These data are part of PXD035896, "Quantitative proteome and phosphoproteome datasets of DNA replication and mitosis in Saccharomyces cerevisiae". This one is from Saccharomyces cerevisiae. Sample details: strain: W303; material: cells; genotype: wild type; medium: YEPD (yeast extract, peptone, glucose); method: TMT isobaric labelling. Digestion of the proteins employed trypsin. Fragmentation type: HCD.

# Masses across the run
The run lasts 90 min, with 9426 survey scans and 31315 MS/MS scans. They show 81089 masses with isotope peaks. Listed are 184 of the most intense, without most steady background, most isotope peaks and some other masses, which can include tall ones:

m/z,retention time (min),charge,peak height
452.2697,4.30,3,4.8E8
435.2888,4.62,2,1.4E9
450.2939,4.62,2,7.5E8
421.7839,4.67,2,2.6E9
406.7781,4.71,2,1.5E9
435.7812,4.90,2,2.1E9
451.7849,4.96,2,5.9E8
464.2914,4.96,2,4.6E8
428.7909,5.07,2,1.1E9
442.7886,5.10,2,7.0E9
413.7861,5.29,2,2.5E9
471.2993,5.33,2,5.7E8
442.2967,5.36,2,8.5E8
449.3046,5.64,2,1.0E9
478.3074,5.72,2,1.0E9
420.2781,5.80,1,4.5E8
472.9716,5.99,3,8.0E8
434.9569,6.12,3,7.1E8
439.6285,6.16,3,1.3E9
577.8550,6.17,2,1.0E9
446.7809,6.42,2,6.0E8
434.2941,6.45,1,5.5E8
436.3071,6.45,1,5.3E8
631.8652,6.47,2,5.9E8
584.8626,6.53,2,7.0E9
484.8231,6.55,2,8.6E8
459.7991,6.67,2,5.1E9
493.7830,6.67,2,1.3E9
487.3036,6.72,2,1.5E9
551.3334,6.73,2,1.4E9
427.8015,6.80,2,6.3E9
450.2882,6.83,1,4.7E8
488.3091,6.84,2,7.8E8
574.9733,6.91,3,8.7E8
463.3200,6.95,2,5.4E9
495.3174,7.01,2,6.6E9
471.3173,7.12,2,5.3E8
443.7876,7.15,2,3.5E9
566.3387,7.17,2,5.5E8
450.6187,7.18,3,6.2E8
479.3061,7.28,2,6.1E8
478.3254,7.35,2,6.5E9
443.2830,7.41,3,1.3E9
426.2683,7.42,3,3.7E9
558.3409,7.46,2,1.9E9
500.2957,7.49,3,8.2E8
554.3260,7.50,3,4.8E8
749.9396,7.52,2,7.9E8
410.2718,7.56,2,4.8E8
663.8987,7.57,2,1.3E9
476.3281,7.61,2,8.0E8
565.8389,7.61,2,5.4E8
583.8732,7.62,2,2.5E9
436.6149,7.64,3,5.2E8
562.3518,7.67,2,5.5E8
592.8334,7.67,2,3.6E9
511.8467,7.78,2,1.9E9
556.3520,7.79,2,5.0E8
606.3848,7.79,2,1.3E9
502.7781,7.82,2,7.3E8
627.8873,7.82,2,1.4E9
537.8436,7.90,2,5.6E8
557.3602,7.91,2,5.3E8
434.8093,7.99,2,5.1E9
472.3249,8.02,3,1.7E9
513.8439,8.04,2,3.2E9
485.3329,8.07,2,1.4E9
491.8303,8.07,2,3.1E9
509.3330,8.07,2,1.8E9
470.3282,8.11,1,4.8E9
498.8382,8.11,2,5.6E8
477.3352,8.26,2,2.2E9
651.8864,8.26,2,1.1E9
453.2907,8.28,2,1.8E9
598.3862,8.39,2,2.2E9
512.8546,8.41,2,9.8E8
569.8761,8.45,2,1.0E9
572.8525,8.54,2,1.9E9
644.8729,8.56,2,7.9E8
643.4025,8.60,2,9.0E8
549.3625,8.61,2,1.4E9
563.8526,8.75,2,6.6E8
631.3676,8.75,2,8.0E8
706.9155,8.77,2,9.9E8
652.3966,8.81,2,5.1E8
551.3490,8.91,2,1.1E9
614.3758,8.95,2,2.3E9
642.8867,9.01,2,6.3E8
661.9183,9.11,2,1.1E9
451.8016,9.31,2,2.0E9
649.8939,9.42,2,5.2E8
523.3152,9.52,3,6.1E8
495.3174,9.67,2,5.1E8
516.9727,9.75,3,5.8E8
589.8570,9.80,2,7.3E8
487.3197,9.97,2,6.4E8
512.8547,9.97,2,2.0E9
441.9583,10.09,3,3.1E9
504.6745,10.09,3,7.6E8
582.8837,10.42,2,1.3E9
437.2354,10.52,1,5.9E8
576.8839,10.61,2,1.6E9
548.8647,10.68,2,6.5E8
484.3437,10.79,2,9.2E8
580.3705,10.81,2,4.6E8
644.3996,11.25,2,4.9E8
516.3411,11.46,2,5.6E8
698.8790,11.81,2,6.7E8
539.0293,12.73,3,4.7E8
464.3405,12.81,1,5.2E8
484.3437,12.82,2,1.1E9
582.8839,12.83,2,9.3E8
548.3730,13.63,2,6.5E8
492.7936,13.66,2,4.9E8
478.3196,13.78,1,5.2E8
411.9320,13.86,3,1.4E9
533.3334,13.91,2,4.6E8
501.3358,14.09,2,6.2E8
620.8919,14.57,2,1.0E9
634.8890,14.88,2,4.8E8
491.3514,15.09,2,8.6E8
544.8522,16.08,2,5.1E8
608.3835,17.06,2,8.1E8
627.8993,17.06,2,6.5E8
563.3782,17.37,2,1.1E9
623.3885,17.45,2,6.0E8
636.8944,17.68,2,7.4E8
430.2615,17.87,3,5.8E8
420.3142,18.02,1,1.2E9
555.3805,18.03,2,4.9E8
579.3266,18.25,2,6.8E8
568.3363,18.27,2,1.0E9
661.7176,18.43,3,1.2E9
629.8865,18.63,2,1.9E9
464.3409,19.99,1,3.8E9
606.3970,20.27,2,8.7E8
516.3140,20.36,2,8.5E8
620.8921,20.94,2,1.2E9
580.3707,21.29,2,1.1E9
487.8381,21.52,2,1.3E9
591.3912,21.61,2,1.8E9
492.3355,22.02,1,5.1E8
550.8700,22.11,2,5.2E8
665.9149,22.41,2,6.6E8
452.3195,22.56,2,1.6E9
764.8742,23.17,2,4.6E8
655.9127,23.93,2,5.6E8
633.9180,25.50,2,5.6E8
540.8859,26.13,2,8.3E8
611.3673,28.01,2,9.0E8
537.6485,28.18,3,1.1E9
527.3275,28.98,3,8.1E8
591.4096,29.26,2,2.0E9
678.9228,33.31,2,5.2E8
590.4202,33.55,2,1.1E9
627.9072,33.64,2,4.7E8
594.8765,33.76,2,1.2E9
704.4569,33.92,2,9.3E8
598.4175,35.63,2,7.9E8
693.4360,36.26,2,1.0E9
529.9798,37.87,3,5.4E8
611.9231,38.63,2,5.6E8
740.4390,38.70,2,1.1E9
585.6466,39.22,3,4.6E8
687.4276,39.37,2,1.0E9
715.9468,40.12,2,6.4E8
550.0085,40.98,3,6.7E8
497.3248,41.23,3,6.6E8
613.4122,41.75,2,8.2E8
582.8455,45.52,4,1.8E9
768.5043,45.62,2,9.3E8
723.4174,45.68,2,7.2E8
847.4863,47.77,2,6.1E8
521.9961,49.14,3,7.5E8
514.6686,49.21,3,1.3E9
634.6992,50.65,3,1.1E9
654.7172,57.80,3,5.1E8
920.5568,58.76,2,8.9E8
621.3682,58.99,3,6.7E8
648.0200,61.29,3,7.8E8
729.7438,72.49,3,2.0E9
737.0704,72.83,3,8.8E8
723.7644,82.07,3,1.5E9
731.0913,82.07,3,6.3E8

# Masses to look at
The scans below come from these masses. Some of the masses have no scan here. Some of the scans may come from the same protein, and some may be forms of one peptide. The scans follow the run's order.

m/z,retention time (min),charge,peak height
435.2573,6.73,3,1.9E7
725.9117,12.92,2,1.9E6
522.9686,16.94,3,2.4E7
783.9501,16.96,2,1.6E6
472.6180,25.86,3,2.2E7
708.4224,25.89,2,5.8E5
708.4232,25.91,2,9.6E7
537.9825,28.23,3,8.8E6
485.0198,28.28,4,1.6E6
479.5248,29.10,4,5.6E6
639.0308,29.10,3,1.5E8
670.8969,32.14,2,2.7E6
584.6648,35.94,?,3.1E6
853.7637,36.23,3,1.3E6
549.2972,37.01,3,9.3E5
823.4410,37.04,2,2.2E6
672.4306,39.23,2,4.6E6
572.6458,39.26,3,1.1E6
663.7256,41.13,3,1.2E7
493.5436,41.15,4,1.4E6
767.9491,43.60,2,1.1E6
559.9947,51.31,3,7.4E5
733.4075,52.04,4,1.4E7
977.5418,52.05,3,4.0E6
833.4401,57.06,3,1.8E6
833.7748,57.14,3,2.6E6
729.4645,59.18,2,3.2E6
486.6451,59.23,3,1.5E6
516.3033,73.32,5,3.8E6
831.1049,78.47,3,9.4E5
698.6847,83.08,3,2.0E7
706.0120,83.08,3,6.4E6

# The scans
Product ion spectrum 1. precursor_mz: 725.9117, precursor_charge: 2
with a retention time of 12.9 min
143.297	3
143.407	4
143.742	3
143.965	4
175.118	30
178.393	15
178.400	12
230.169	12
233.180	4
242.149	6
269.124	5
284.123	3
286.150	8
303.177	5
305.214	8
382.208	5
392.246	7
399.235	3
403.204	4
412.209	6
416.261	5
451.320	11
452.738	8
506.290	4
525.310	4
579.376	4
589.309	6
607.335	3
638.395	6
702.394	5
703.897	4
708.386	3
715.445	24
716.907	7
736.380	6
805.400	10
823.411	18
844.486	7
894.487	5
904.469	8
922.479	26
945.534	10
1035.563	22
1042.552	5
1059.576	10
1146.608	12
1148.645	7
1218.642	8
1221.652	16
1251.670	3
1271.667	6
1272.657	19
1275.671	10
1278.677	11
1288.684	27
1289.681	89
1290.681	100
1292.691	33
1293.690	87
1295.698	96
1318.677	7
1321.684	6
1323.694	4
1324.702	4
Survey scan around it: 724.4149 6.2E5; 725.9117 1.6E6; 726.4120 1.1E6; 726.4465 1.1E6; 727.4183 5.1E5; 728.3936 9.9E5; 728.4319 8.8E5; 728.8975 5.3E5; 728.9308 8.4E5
Ranked matches:
1) [TMTpro]-SNTESVLLQR: 99%
Fragment assignments: y1 175.118, y2-NH3 286.150, y2 303.177, tag ion 305.214, b1 392.246, y3-NH3 399.235, y3 416.261, b2 506.290, b3 607.335, a4 708.386, y6 715.445, prec-H2O^2+ 716.907, b4 736.380, b5-H2O 805.400, b5 823.411, y7 844.486, a6 894.487, b6-H2O 904.469, b6 922.479, y8 945.534, b7 1035.563, y9-NH3 1042.552, y9 1059.576, b8 1148.645

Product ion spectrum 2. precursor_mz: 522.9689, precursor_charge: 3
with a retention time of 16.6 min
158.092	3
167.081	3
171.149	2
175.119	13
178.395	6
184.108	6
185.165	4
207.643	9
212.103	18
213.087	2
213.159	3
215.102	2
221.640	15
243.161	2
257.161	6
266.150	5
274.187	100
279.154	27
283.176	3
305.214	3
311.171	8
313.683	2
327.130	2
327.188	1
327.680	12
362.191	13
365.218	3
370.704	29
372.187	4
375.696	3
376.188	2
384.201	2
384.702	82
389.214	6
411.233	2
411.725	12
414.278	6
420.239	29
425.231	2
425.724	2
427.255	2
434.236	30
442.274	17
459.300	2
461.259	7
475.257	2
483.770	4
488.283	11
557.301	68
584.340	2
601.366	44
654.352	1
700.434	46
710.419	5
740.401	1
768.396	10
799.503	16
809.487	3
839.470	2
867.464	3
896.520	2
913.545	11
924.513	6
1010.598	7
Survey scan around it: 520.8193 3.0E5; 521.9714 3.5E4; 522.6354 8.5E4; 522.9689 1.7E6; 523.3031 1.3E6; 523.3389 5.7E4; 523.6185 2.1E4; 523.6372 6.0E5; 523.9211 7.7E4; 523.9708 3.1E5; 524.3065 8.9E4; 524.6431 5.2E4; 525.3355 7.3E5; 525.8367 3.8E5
Ranked matches:
1) [TMTpro]-HDPNVVLVDVR: 99%
Fragment assignments: y1-NH3 158.092, y1 175.119, internal PN-CO 184.108, internal VL-CO 185.165, internal PN 212.103, internal DP 213.087, internal VL 213.159, internal VD 215.102, b1^2+ 221.640, y2-NH3 257.161, y2 274.187, b2^2+ 279.154, tag ion 305.214, internal PNV 311.171, internal DPN 327.130, b3^2+ 327.680, y3-NH3 372.187, b4-H2O^2+ 375.696, b4-NH3^2+ 376.188, b4^2+ 384.702, y3 389.214, a1 414.278, b5-H2O^2+ 425.231, b5-NH3^2+ 425.724, internal VLVD 427.255, b5^2+ 434.236, b1 442.274, b6-NH3^2+ 475.257, b6^2+ 483.770, y4 488.283, b2 557.301, y5-NH3 584.340, y5 601.366, b3 654.352, y6 700.434, a4 740.401, b4 768.396, y7 799.503, a5 839.470, b5 867.464, y8-NH3 896.520, y8 913.545, y9 1010.598

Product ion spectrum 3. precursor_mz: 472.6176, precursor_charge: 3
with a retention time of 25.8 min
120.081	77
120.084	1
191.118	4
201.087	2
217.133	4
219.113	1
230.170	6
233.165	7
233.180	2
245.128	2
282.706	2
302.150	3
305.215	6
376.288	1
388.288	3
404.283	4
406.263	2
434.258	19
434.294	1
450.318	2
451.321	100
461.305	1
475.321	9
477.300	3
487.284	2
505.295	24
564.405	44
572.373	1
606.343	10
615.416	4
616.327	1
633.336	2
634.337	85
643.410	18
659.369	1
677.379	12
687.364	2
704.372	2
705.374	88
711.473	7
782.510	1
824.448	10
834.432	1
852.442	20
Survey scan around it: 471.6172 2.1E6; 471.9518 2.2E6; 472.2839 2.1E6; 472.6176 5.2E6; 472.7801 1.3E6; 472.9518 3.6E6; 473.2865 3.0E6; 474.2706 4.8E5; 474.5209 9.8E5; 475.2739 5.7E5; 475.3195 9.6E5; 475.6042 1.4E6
Ranked matches:
1) [TMTpro]-EAEAFLK[TMTpro]: 99%
Fragment assignments: immonium F 120.081, internal AF-CO 191.118, internal AE 201.087, internal AF 219.113, y2^2+ 282.706, tag ion 305.215, a1 406.263, b1 434.258, y1-NH3 434.294, y1 451.321, a2 477.300, b2-H2O 487.284, b2 505.295, y2 564.405, a3 606.343, b3-H2O 616.327, b3 634.337, a4 677.379, b4-H2O 687.364, b4 705.374, y3 711.473, y4 782.510, a5 824.448, b5-H2O 834.432, b5 852.442

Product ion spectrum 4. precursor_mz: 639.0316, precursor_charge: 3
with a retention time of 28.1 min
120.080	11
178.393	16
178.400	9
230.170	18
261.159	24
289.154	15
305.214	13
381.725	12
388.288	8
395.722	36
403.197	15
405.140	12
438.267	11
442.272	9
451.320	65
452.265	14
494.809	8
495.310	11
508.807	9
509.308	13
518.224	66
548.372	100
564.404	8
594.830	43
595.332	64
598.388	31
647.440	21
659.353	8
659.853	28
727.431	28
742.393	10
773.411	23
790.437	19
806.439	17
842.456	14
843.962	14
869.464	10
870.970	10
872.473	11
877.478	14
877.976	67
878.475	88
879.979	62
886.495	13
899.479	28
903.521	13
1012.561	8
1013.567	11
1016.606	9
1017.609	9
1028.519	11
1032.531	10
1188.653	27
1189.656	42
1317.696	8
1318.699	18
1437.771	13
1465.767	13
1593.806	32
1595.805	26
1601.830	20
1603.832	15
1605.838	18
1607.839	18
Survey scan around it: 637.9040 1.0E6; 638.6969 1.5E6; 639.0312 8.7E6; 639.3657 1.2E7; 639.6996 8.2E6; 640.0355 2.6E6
Ranked matches:
1) [TMTpro]-REAEILGDEFK[TMTpro]: 99%
Fragment assignments: immonium F 120.080, tag ion 305.214, b4^2+ 395.722, y1 451.320, b5^2+ 452.265, b6^2+ 508.807, b8^2+ 594.830, y2 598.388, b9^2+ 659.353, y3 727.431, b4-NH3 773.411, b4 790.437, y4 842.456, b5-NH3 886.495, y5 899.479, b5 903.521, y6 1012.561, b6 1016.606, b6 iso1 1017.609, b8 1188.653, b9 1317.696

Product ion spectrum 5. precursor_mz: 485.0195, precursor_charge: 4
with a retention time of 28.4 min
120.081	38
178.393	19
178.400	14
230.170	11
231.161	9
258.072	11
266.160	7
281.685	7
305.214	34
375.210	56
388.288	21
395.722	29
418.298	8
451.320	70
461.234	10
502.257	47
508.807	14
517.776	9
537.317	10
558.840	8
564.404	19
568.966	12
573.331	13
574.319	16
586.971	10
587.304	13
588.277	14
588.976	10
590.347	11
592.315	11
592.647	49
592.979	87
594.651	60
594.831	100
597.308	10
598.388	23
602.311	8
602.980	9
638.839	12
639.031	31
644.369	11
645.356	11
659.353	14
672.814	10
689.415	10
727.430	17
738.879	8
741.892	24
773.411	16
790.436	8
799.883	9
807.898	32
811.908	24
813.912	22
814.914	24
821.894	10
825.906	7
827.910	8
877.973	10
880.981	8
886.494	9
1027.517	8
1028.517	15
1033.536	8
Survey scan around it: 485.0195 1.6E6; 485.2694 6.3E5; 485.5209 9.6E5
Compared with scan 4, the neutral mass is about 21.98 Da heavier. The peaks in common include scan 4's b4, b4^2+, b6^2+, b8^2+, y1 and y2.
Ranked matches:
1) [TMTpro]-REAEILGDEFK[TMTpro] with a sodium ion in place of a proton (+21.982 Da); the site is not settled: 90%
Fragment assignments: immonium F 120.081, b1^2+ 231.161, tag ion 305.214, y3^2+ 375.210, b4^2+ 395.722, y1 451.320, y5^2+ 461.234, b6^2+ 508.807, y6^2+ 517.776, b7^2+ 537.317, b2-NH3 573.331, y7^2+ 574.319, b8^2+ 594.831, y2 598.388, y8^2+ 638.839, b3-NH3 644.369, y10^2+ 738.879, b4-NH3 773.411, b4 790.436, b5-NH3 886.494

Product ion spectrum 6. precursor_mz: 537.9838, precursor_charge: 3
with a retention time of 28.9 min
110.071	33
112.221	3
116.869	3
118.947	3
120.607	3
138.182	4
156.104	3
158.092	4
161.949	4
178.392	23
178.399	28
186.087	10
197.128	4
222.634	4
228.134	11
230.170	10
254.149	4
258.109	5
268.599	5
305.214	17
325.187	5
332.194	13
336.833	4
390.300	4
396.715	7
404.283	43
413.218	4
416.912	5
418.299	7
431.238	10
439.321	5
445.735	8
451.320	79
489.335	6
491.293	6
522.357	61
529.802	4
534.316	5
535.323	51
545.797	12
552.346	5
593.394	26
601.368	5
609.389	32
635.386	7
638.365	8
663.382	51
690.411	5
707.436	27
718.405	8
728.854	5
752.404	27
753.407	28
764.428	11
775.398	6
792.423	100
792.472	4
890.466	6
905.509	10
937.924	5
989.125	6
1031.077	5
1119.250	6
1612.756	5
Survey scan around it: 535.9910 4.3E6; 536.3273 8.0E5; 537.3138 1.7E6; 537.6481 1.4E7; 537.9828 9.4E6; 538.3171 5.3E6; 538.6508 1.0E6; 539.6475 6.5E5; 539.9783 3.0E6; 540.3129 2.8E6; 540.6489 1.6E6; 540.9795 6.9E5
Ranked matches:
1) [TMTpro]-VMQELNAAK[TMTpro]: 99%
Fragment assignments: internal NA-CO 158.092, internal NA 186.087, internal LN 228.134, internal QE 258.109, tag ion 305.214, b1 404.283, y1 451.320, y2 522.357, b2 535.323, y3 593.394, a3 635.386, b3 663.382, y4-NH3 690.411, y4 707.436, a4 764.428, b4-NH3 775.398, b4 792.423, b5 905.509

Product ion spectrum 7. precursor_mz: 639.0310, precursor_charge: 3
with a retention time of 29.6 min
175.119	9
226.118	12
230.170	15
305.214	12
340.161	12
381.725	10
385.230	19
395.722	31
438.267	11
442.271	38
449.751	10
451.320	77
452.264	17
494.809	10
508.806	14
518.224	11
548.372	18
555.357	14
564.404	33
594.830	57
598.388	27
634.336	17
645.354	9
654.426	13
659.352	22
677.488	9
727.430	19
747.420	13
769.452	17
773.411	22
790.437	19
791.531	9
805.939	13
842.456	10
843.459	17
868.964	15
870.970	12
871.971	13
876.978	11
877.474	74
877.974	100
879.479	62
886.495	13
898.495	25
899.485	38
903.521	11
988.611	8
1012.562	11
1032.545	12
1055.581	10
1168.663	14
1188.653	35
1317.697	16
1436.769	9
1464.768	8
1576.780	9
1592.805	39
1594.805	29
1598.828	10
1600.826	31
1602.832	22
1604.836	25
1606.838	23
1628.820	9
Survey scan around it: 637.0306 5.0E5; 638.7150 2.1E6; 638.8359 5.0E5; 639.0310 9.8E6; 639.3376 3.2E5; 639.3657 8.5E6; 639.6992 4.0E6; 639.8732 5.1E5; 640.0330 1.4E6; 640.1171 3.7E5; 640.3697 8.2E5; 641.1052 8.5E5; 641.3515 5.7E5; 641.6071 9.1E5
Same precursor as scan 4, but 2 min later. The peaks in common include scan 4's b9, b9^2+, y1, y2, y3, y4, y5 and y6.
Ranked matches:
1) [TMTpro]-REAEILGDEFK[TMTpro]: 99%
Fragment assignments: tag ion 305.214, b4^2+ 395.722, y1 451.320, b5^2+ 452.264, b6^2+ 508.806, b8^2+ 594.830, y2 598.388, b9^2+ 659.352, y3 727.430, b4-NH3 773.411, b4 790.437, y4 842.456, b5-NH3 886.495, y5 899.485, b5 903.521, y6 1012.562, b8 1188.653, b9 1317.697, y10-H2O 1436.769, b10 1464.768

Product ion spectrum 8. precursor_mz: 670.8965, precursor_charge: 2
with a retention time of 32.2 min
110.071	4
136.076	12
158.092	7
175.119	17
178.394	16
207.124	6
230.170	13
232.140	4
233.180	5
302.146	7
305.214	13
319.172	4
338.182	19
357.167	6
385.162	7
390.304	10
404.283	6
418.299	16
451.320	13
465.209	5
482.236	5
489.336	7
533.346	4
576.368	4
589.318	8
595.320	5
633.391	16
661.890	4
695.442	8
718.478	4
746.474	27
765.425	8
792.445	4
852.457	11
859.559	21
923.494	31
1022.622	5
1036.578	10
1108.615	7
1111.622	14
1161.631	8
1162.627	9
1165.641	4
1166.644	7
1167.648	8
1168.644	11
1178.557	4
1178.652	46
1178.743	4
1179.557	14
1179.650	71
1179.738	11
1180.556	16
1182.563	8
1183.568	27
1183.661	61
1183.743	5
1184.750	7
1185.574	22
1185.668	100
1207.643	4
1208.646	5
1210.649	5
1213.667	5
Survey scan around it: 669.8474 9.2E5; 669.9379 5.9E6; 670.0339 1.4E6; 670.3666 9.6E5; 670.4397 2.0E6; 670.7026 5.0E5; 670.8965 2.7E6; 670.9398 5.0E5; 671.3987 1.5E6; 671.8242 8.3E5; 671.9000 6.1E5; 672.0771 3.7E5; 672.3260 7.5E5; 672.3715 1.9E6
Ranked matches:
1) [TMTpro]-LASGLLYSGR: 99%
Fragment assignments: immonium Y 136.076, y1-NH3 158.092, y1 175.119, y2 232.140, y3-NH3 302.146, tag ion 305.214, y3 319.172, a1 390.304, b1 418.299, y4-NH3 465.209, y4 482.236, b2 489.336, b3 576.368, y5 595.320, b4 633.391, prec-H2O^2+ 661.890, a5 718.478, b5 746.474, y7 765.425, y8 852.457, b6 859.559, y9 923.494, b7 1022.622

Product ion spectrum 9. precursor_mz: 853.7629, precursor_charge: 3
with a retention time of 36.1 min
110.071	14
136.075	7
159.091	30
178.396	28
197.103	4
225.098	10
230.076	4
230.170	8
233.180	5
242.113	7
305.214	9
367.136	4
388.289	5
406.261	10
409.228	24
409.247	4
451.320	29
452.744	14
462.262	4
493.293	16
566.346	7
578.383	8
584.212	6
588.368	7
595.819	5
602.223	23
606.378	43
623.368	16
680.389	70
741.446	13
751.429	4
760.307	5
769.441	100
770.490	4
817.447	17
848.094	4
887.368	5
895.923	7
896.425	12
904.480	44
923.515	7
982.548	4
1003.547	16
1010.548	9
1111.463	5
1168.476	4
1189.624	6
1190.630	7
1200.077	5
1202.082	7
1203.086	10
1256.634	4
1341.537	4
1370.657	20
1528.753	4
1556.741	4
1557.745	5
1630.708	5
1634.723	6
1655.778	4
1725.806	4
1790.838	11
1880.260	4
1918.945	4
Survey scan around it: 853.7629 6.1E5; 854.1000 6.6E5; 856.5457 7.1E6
Ranked matches:
1) [TMTpro]-TSLYPGSMNDWVSHGGDK[TMTpro]: 99%
Fragment assignments: immonium H 110.071, immonium Y 136.075, immonium W 159.091, internal SH-CO 197.103, internal SH 225.098, internal ND 230.076, internal PGS 242.113, tag ion 305.214, internal HGGD 367.136, b1 406.261, y5^2+ 409.228, y1 451.320, y6^2+ 452.744, b2 493.293, y2 566.346, a3 578.383, b3-H2O 588.368, internal PGSMND 602.223, b3 606.378, y3 623.368, y4 680.389, a4 741.446, b4-H2O 751.429, b4 769.441, y5 817.447, prec-NH3^3+ 848.094, y14^2+ 895.923, y14^2+ iso1 896.425, y6 904.480, b6 923.515, a7 982.548, y7 1003.547, b7 1010.548, y8 1189.624, y8 iso1 1190.630, b10 1370.657, b11 1556.741, b11 iso1 1557.745, b13-NH3 1725.806, y14 1790.838

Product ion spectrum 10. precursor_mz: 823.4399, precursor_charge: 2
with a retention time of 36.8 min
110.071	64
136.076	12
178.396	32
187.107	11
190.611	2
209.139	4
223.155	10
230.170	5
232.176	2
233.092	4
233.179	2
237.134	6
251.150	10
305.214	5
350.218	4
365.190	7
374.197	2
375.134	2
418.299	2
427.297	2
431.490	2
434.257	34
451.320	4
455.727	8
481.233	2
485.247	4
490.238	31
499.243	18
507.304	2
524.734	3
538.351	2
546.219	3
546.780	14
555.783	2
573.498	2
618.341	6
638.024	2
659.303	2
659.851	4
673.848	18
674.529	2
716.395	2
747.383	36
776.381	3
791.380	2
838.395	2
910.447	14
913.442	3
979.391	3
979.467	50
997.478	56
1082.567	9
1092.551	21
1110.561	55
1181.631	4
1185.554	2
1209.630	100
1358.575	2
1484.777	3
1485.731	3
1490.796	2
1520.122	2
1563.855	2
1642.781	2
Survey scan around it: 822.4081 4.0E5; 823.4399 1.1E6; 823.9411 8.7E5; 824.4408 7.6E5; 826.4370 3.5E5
Ranked matches:
1) [TMTpro]-EPSEYSIVHIPA: 99%
Fragment assignments: immonium H 110.071, immonium Y 136.076, y2 187.107, internal VH-CO 209.139, internal HI-CO 223.155, internal VH 237.134, internal HI 251.150, tag ion 305.214, internal IVH 350.218, b1 434.257, b3 618.341, b9^2+ 673.848, b4 747.383, b5 910.447, b6-H2O 979.467, b6 997.478, a7 1082.567, b7-H2O 1092.551, b7 1110.561, a8 1181.631, b8 1209.630

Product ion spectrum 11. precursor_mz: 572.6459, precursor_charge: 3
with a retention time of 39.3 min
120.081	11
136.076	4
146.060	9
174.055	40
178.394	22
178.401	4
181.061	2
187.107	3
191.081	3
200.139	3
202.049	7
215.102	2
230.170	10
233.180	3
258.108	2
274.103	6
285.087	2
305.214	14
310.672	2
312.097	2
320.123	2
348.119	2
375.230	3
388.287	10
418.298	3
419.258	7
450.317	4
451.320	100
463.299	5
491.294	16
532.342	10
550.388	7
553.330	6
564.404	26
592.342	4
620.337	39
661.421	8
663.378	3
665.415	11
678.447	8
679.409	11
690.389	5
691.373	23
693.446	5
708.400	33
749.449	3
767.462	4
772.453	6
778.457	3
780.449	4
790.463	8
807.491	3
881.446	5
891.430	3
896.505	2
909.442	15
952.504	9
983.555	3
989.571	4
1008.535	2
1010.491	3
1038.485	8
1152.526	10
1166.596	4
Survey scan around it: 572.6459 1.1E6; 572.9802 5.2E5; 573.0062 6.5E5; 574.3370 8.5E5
Ranked matches: not identified

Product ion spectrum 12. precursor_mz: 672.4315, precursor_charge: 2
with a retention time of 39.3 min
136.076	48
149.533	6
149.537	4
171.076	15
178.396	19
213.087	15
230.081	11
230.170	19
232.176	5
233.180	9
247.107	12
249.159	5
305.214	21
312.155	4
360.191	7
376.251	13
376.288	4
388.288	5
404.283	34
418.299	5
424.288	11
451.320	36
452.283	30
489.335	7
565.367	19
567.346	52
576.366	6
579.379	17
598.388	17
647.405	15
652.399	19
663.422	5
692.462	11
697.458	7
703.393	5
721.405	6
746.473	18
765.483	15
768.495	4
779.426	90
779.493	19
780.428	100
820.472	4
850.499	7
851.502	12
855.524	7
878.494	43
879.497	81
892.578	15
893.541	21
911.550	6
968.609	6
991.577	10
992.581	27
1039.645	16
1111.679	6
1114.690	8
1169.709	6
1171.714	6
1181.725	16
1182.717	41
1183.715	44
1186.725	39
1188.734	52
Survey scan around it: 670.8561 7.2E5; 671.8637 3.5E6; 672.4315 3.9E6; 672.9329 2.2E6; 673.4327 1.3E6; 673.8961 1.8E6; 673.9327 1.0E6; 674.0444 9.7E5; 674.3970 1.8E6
Ranked matches:
1) [TMTpro]-ALSAVFK[TMTpro]: 90%
Fragment assignments: tag ion 305.214, b1 376.251, y1 451.320, b2 489.335, b3 576.366, y2 598.388, b4 647.405, prec-H2O^2+ 663.422, y3 697.458, b5 746.473, y4 768.495, y5 855.524, b6 893.541, y6 968.609

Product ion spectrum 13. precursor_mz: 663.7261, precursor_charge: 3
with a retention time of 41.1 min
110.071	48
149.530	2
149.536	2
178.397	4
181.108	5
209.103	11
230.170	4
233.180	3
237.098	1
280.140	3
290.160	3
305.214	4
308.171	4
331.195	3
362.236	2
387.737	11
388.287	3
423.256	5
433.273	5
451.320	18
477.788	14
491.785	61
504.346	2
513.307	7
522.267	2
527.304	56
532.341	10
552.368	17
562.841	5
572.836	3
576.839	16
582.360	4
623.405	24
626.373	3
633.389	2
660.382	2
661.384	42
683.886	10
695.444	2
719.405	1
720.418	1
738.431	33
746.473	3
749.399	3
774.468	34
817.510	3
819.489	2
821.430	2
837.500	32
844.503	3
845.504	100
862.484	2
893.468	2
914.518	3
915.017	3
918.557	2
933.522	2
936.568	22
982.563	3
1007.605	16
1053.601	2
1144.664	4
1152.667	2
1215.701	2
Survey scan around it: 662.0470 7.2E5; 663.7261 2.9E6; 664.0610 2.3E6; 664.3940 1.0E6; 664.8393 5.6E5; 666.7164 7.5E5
Ranked matches:
1) [TMTpro]-GAVELAHAVVDATK[TMTpro]: 99%
Fragment assignments: immonium H 110.071, internal AH-CO 181.108, internal AH 209.103, internal AHA 280.140, tag ion 305.214, internal HAV 308.171, b1 362.236, b2 433.273, y1 451.320, b7^2+ 491.785, a3 504.346, b8^2+ 527.304, b3 532.341, y2 552.368, y8^2+ 572.836, b9^2+ 576.839, y3 623.405, b10^2+ 626.373, a4 633.389, b4 661.384, b11^2+ 683.886, b12^2+ 719.405, y4-H2O 720.418, y4 738.431, a5 746.473, b5 774.468, a6 817.510, y5-H2O 819.489, y5 837.500, b6 845.504, y6-H2O 918.557, y6 936.568, b7 982.563, y7 1007.605, b8 1053.601, y8 1144.664, b9 1152.667, y9 1215.701

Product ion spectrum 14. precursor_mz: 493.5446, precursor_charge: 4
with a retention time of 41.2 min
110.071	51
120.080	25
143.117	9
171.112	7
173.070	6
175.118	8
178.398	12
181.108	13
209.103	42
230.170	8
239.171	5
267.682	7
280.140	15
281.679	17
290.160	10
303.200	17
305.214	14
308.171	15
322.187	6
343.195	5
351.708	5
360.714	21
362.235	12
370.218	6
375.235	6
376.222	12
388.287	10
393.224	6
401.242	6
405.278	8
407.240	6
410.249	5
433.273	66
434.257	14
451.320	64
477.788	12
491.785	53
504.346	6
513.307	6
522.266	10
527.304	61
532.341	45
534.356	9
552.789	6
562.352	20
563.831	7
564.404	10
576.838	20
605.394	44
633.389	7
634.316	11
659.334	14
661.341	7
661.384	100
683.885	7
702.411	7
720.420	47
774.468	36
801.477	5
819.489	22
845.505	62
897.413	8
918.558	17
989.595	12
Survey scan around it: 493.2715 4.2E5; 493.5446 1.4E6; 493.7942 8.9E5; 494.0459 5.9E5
Compared with scan 13, this peptide measures about 18.01 Da lighter. Recurring here: scan 13's b4, b5, b6, b7^2+, b8^2+, b9^2+, b11^2+ and y1. Moved by the same mass: that scan's y2 to 534.356, y3 to 605.394, y4 to 720.420, y5 to 819.489, y6 to 918.558.
Ranked matches:
1) [TMTpro]-GAVELAHAVVDAT[Dehydrated]K[TMTpro]: 90%
Fragment assignments: immonium H 110.071, internal AV-CO 143.117, internal AV 171.112, internal AH-CO 181.108, internal AH 209.103, y2^2+ 267.682, internal AHA 280.140, y3^2+ 303.200, tag ion 305.214, internal HAV 308.171, internal LAH 322.187, y4-H2O^2+ 351.708, y4^2+ 360.714, b1 362.235, y8^3+ 376.222, internal LAHA 393.224, y5-H2O^2+ 401.242, a2 405.278, internal HAVV 407.240, y5^2+ 410.249, b2 433.273, y1 451.320, b7^2+ 491.785, a3 504.346, b8^2+ 527.304, b3 532.341, y2 534.356, y8^2+ 563.831, b9^2+ 576.838, y3 605.394, a4 633.389, b4 661.384, b11^2+ 683.885, y4-H2O 702.411, y4 720.420, b5 774.468, y5-H2O 801.477, y5 819.489, b6 845.505, y6 918.558, y7 989.595

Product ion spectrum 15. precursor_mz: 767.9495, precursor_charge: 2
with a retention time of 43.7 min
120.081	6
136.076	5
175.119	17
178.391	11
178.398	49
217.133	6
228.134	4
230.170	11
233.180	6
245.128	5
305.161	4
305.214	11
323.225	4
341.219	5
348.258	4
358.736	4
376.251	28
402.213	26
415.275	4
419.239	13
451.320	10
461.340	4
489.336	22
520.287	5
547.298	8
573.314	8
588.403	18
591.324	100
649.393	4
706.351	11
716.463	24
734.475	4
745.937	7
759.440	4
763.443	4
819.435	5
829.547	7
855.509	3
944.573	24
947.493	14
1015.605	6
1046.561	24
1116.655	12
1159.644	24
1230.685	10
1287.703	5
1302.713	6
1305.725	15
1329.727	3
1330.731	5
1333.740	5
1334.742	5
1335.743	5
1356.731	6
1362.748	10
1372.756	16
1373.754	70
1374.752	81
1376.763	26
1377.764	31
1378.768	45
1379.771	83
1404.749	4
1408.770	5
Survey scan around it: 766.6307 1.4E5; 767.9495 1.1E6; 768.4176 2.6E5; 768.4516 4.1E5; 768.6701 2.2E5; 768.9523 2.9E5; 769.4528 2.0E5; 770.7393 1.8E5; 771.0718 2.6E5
Ranked matches:
1) [TMTpro]-AIVQIDATPFR: 99%
Fragment assignments: immonium F 120.081, y1 175.119, internal PF-CO 217.133, internal VQ 228.134, internal PF 245.128, y2-NH3 305.161, tag ion 305.214, internal IVQ 341.219, a1 348.258, b1 376.251, y3-NH3 402.213, y3 419.239, a2 461.340, b2 489.336, y4 520.287, y5-H2O 573.314, b3 588.403, y5 591.324, y6 706.351, b4 716.463, prec-NH3^2+ 759.440, y7 819.435, b5 829.547, b6 944.573, y8 947.493, b7 1015.605, y9 1046.561, b8 1116.655, y10 1159.644

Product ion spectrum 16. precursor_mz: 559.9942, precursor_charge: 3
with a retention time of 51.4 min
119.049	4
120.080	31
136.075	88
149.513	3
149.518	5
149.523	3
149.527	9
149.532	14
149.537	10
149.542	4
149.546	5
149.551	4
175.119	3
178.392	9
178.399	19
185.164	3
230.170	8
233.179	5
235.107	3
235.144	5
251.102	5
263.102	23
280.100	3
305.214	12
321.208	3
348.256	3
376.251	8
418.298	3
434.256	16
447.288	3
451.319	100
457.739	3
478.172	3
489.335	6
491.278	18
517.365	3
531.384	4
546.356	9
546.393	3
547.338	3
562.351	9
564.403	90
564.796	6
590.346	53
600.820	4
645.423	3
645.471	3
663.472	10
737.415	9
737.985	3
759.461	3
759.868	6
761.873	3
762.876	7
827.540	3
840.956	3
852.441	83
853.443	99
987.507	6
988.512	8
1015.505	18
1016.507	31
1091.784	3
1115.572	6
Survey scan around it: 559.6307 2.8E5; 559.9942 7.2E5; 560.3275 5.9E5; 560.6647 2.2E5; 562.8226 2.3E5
Ranked matches:
1) [TMTpro]-EGVFDYVIK[TMTpro]: 99%
Fragment assignments: immonium F 120.080, immonium Y 136.075, internal FD-CO 235.107, internal FD 263.102, tag ion 305.214, b1 434.256, y1 451.319, b2 491.278, y2-H2O 546.393, a3 562.351, y2 564.403, b3 590.346, y3 663.472, b4 737.415, b5 852.441, a6 987.507, b6 1015.505

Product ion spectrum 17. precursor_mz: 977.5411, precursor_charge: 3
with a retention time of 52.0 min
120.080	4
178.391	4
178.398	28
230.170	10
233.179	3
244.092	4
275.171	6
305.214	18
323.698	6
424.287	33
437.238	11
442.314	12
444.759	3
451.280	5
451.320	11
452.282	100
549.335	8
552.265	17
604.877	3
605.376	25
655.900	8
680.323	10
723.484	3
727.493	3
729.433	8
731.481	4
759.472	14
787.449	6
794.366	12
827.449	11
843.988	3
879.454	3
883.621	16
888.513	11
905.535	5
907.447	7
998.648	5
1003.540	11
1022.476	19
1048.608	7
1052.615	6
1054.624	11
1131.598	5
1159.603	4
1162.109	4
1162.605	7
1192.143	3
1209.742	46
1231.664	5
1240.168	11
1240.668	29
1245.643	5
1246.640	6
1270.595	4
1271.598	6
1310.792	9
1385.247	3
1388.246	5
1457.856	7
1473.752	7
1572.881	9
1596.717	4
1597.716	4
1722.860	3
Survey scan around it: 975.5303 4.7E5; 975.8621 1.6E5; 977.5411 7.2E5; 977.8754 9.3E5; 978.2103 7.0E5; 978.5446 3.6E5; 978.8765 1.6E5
Ranked matches:
1) [TMTpro]-FPPLEDQNIDFTPNDK[TMTpro]K[TMTpro]: 99%
Fragment assignments: immonium F 120.080, internal DQ 244.092, tag ion 305.214, a1 424.287, internal PPLE 437.238, y2^2+ 442.314, y1 451.320, b1 452.282, b2 549.335, internal PPLED 552.265, y5^2+ 605.376, y6^2+ 655.900, internal PPLEDQ 680.323, y7^2+ 729.433, a4 731.481, b4 759.472, y2 883.621, b5 888.513, y3 998.648, b6 1003.540, b7 1131.598, y5 1209.742, y16^2+ 1240.168, y16^2+ iso1 1240.668, b8 1245.643, b8 iso1 1246.640, y6 1310.792, y7 1457.856, b10 1473.752, y8 1572.881

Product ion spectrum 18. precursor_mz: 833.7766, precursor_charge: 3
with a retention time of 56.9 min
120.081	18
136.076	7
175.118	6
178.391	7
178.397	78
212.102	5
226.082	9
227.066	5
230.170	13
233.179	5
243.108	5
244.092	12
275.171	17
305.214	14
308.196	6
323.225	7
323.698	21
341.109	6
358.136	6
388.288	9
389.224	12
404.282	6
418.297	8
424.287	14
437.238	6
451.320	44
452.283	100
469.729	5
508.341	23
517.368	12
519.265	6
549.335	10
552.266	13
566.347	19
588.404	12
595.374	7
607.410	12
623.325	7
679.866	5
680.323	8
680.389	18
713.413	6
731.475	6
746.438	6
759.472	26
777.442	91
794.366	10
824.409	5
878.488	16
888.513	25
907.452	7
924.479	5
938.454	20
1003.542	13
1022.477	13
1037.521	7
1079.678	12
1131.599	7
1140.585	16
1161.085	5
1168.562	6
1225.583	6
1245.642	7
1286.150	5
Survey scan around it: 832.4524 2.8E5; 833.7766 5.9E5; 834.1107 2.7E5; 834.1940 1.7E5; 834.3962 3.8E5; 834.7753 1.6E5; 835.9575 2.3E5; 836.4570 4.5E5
Ranked matches:
1) [TMTpro]-FPPLEDQNIDFTPNDK[TMTpro] as its M+1 isotope: 99%
Fragment assignments: immonium F 120.081, internal PN 212.102, internal QN 243.108, internal DQ 244.092, tag ion 305.214, internal PPL 308.196, internal DQN 358.136, y4^2+ 389.224, a1 424.287, internal PPLE 437.238, y1 451.320, b1 452.283, b2 549.335, internal PPLED 552.266, y2 566.347, internal PPLEDQ 680.323, y3 680.389, a4 731.475, b4 759.472, y4 777.442, y5 878.488, b5 888.513, b6 1003.542, b7 1131.599, y7 1140.585, b8 1245.642

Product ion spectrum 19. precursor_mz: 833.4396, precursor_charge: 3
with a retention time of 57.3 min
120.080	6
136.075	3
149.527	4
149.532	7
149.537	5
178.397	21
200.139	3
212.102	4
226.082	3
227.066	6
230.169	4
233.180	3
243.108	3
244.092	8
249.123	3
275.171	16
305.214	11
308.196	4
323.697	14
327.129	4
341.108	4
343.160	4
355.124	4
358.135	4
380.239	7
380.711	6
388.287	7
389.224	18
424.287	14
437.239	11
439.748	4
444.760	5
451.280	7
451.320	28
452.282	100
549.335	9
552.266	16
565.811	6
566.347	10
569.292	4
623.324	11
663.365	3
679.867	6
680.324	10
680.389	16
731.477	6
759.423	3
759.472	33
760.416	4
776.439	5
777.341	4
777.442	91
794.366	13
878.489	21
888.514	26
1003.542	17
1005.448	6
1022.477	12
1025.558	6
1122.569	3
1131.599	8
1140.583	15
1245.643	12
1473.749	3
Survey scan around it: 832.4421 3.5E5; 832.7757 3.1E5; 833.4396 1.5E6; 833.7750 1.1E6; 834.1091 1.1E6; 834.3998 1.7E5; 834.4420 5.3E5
Compared with scan 17, this peptide measures about 432.30 Da lighter. The peaks in common include that scan's b2, b4, b5, b6, b7, b8, b10 and y1. Shifted by that mass, divided by the ion's charge: scan 17's y3 to 566.347 (y2 here), y5 to 777.442 (y4 here), y5^2+ to 389.224 (y4^2+ here), y6 to 878.489 (y5 here), y6^2+ to 439.748 (y5^2+ here).
Ranked matches:
1) [TMTpro]-FPPLEDQNIDFTPNDK[TMTpro]: 99%
Fragment assignments: immonium F 120.080, internal PN 212.102, internal QN 243.108, internal DQ 244.092, internal FT 249.123, tag ion 305.214, internal PPL 308.196, internal PND 327.129, internal NID 343.160, internal DQN 358.135, y4-NH3^2+ 380.711, y4^2+ 389.224, a1 424.287, internal PPLE 437.239, y5^2+ 439.748, y1 451.320, b1 452.282, b2 549.335, internal PPLED 552.266, y2 566.347, y3-NH3 663.365, internal PPLEDQ 680.324, y3 680.389, a4 731.477, b4 759.472, y4-NH3 760.416, y4 777.442, y5 878.489, b5 888.514, b6 1003.542, y6 1025.558, y7-H2O 1122.569, b7 1131.599, y7 1140.583, b8 1245.643, b10 1473.749

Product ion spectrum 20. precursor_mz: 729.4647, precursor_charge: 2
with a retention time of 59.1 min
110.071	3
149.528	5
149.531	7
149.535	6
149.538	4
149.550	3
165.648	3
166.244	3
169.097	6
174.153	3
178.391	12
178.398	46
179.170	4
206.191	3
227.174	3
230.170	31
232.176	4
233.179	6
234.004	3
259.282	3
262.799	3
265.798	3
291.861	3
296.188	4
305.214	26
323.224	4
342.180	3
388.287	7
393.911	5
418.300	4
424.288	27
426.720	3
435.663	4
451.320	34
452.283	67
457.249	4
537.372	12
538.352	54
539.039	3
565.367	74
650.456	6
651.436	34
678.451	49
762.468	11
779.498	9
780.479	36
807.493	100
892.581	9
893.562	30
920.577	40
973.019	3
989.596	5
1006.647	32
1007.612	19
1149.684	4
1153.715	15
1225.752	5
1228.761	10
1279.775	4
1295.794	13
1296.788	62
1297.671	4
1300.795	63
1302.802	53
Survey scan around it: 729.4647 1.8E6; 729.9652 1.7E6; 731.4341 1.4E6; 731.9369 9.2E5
Ranked matches:
1) [TMTpro]-FLLEISK[TMTpro]: 98%
Fragment assignments: internal LL 227.174, tag ion 305.214, a1 424.288, y1 451.320, b1 452.283, a2 537.372, y2 538.352, b2 565.367, a3 650.456, y3 651.436, b3 678.451, y4-H2O 762.468, a4 779.498, y4 780.479, b4 807.493, a5 892.581, y5 893.562, b5 920.577, b6-H2O 989.596, y6 1006.647, b6 1007.612

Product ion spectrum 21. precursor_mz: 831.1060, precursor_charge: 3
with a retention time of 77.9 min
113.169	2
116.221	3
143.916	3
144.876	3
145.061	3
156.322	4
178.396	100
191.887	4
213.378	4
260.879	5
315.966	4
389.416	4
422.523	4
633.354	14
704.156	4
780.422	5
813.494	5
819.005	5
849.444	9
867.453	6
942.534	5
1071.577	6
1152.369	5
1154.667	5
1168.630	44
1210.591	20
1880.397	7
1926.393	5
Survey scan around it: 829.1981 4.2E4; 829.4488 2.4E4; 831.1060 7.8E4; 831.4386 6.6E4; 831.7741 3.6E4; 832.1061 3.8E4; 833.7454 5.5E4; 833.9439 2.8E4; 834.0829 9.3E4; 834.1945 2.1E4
Ranked matches:
1) [TMTpro]-NVDFSIDDIPEEAAALQAIR: 90%
Fragment assignments: b3 633.354, b4 780.422, y8 813.494, b5-H2O 849.444, b5 867.453, y9 942.534, y10 1071.577, y11 1168.630, b8 1210.591

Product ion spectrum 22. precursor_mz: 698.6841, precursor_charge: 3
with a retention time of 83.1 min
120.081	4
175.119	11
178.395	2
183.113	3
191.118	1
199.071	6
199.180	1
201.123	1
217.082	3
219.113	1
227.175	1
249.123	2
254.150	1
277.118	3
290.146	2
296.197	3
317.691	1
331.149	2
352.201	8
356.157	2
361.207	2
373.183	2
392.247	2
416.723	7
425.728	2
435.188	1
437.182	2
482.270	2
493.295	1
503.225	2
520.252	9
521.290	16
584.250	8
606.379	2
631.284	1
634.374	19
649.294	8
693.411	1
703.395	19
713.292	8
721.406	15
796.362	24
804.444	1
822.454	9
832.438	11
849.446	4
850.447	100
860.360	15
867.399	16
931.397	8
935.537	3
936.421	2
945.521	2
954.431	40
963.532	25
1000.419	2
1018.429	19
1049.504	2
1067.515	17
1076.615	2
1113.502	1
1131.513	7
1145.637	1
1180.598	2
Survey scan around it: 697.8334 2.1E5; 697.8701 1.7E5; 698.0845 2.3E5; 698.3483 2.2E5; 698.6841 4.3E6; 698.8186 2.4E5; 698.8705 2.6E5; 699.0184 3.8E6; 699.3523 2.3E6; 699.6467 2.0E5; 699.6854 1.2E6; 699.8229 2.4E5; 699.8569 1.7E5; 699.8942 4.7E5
Ranked matches:
1) [TMTpro]-SELSEILSAFEFM[Oxidation]DR: 99%
Fragment assignments: immonium F 120.081, y1 175.119, internal LS-H2O 183.113, internal AF-CO 191.118, internal SE-H2O 199.071, internal IL-CO 199.180, internal LS 201.123, internal SE 217.082, internal AF 219.113, internal IL 227.175, internal FE-CO 249.123, internal FE 277.118, y2 290.146, y3-CH4SO 373.183, b1 392.247, internal SAFE 435.188, y3 437.182, a2 493.295, y4-CH4SO 520.252, b2 521.290, y4 584.250, a3 606.379, b3 634.374, y5-CH4SO 649.294, a4 693.411, b4-H2O 703.395, y5 713.292, b4 721.406, y6-CH4SO 796.362, a5 822.454, b5-H2O 832.438, b5 850.447, y6 860.360, y7-CH4SO 867.399, y7 931.397, a6 935.537, b6-H2O 945.521, y8-CH4SO 954.431, b6 963.532, y8-H2O 1000.419, y8 1018.429, y9-CH4SO 1067.515, b7 1076.615, y9-H2O 1113.502, y9 1131.513, b8-H2O 1145.637, y10-CH4SO 1180.598

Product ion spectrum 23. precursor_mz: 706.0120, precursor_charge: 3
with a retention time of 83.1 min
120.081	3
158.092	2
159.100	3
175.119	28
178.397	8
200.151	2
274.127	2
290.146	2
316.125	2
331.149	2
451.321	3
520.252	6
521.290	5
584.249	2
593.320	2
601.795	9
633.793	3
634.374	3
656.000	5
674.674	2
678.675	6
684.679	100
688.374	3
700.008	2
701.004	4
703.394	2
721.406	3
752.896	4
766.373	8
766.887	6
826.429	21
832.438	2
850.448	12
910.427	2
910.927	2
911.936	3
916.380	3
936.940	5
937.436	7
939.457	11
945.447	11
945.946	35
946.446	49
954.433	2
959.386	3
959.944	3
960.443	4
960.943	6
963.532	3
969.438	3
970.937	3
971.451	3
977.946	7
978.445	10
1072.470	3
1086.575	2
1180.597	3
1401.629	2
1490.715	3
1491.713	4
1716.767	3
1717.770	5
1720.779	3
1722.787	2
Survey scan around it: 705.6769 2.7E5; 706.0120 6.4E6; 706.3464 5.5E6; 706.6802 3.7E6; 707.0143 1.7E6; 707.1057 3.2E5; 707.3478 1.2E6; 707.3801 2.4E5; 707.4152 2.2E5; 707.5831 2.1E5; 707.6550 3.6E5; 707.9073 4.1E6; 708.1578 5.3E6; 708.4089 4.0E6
Ranked matches: not identified

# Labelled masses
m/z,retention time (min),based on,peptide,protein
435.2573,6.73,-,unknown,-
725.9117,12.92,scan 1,[TMTpro]-SNTESVLLQR,MKT1
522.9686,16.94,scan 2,[TMTpro]-HDPNVVLVDVR,RDL1
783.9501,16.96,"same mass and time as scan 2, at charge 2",[TMTpro]-HDPNVVLVDVR,RDL1
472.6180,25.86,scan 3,[TMTpro]-EAEAFLK[TMTpro],CLC1
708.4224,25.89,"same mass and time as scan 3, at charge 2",[TMTpro]-EAEAFLK[TMTpro],CLC1
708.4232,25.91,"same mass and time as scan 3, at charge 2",[TMTpro]-EAEAFLK[TMTpro],CLC1
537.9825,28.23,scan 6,[TMTpro]-VMQELNAAK[TMTpro],MKT1
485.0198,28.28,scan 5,"[TMTpro]-REAEILGDEFK[TMTpro], carrying a sodium ion in place of a proton (+21.982 Da) at an undetermined site",CLC1
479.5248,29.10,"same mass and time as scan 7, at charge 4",[TMTpro]-REAEILGDEFK[TMTpro],CLC1
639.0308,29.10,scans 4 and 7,[TMTpro]-REAEILGDEFK[TMTpro],CLC1
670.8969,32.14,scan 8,[TMTpro]-LASGLLYSGR,LSM6
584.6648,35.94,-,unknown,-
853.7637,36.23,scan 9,[TMTpro]-TSLYPGSMNDWVSHGGDK[TMTpro],RDL1
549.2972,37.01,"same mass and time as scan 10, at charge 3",[TMTpro]-EPSEYSIVHIPA,RDL1
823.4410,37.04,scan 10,[TMTpro]-EPSEYSIVHIPA,RDL1
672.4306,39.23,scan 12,[TMTpro]-ALSAVFK[TMTpro],SPC34
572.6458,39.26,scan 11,unknown,-
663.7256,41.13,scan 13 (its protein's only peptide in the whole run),[TMTpro]-GAVELAHAVVDATK[TMTpro],MIS1 (rests on one peptide)
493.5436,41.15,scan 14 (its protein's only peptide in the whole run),[TMTpro]-GAVELAHAVVDAT[Dehydrated]K[TMTpro],MIS1 (rests on one peptide)
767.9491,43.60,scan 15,[TMTpro]-AIVQIDATPFR,RPS8A
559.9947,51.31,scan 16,[TMTpro]-EGVFDYVIK[TMTpro],SPC34
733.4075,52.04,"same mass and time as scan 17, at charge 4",[TMTpro]-FPPLEDQNIDFTPNDK[TMTpro]K[TMTpro],CLC1
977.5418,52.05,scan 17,[TMTpro]-FPPLEDQNIDFTPNDK[TMTpro]K[TMTpro],CLC1
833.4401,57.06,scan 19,[TMTpro]-FPPLEDQNIDFTPNDK[TMTpro],CLC1
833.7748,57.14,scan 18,[TMTpro]-FPPLEDQNIDFTPNDK[TMTpro] as its M+1 isotope,CLC1
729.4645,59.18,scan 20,[TMTpro]-FLLEISK[TMTpro],MKT1
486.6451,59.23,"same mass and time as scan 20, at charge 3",[TMTpro]-FLLEISK[TMTpro],MKT1
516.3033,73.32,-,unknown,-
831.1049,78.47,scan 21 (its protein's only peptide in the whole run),[TMTpro]-NVDFSIDDIPEEAAALQAIR,SGM1 (rests on one peptide)
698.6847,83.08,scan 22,[TMTpro]-SELSEILSAFEFM[Oxidation]DR,DLD3
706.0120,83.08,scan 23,unknown,-

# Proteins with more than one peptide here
- Scans 1, 6 and 20: 3 peptides of Post-transcriptional regulator MKT1 (MKT1, P40850). These scans cover residues 121-130 and 792-807 of its 830 residues.
- Scans 2, 9 and 10: 3 peptides of Thiosulfate:glutathione sulfurtransferase (RDL1, Q12305). These scans cover residues 37-59 and 119-136 of its 139 residues.
- Scans 3, 4, 5, 7, 17, 18 and 19: 4 peptides of Clathrin light chain (CLC1, P17891). These scans cover residues 5-21, 30-40 and 175-181 of its 233 residues.
- Scans 12 and 16: 2 peptides of DASH complex subunit SPC34 (SPC34, P36131). These scans cover residues 80-88 and 163-169 of its 295 residues.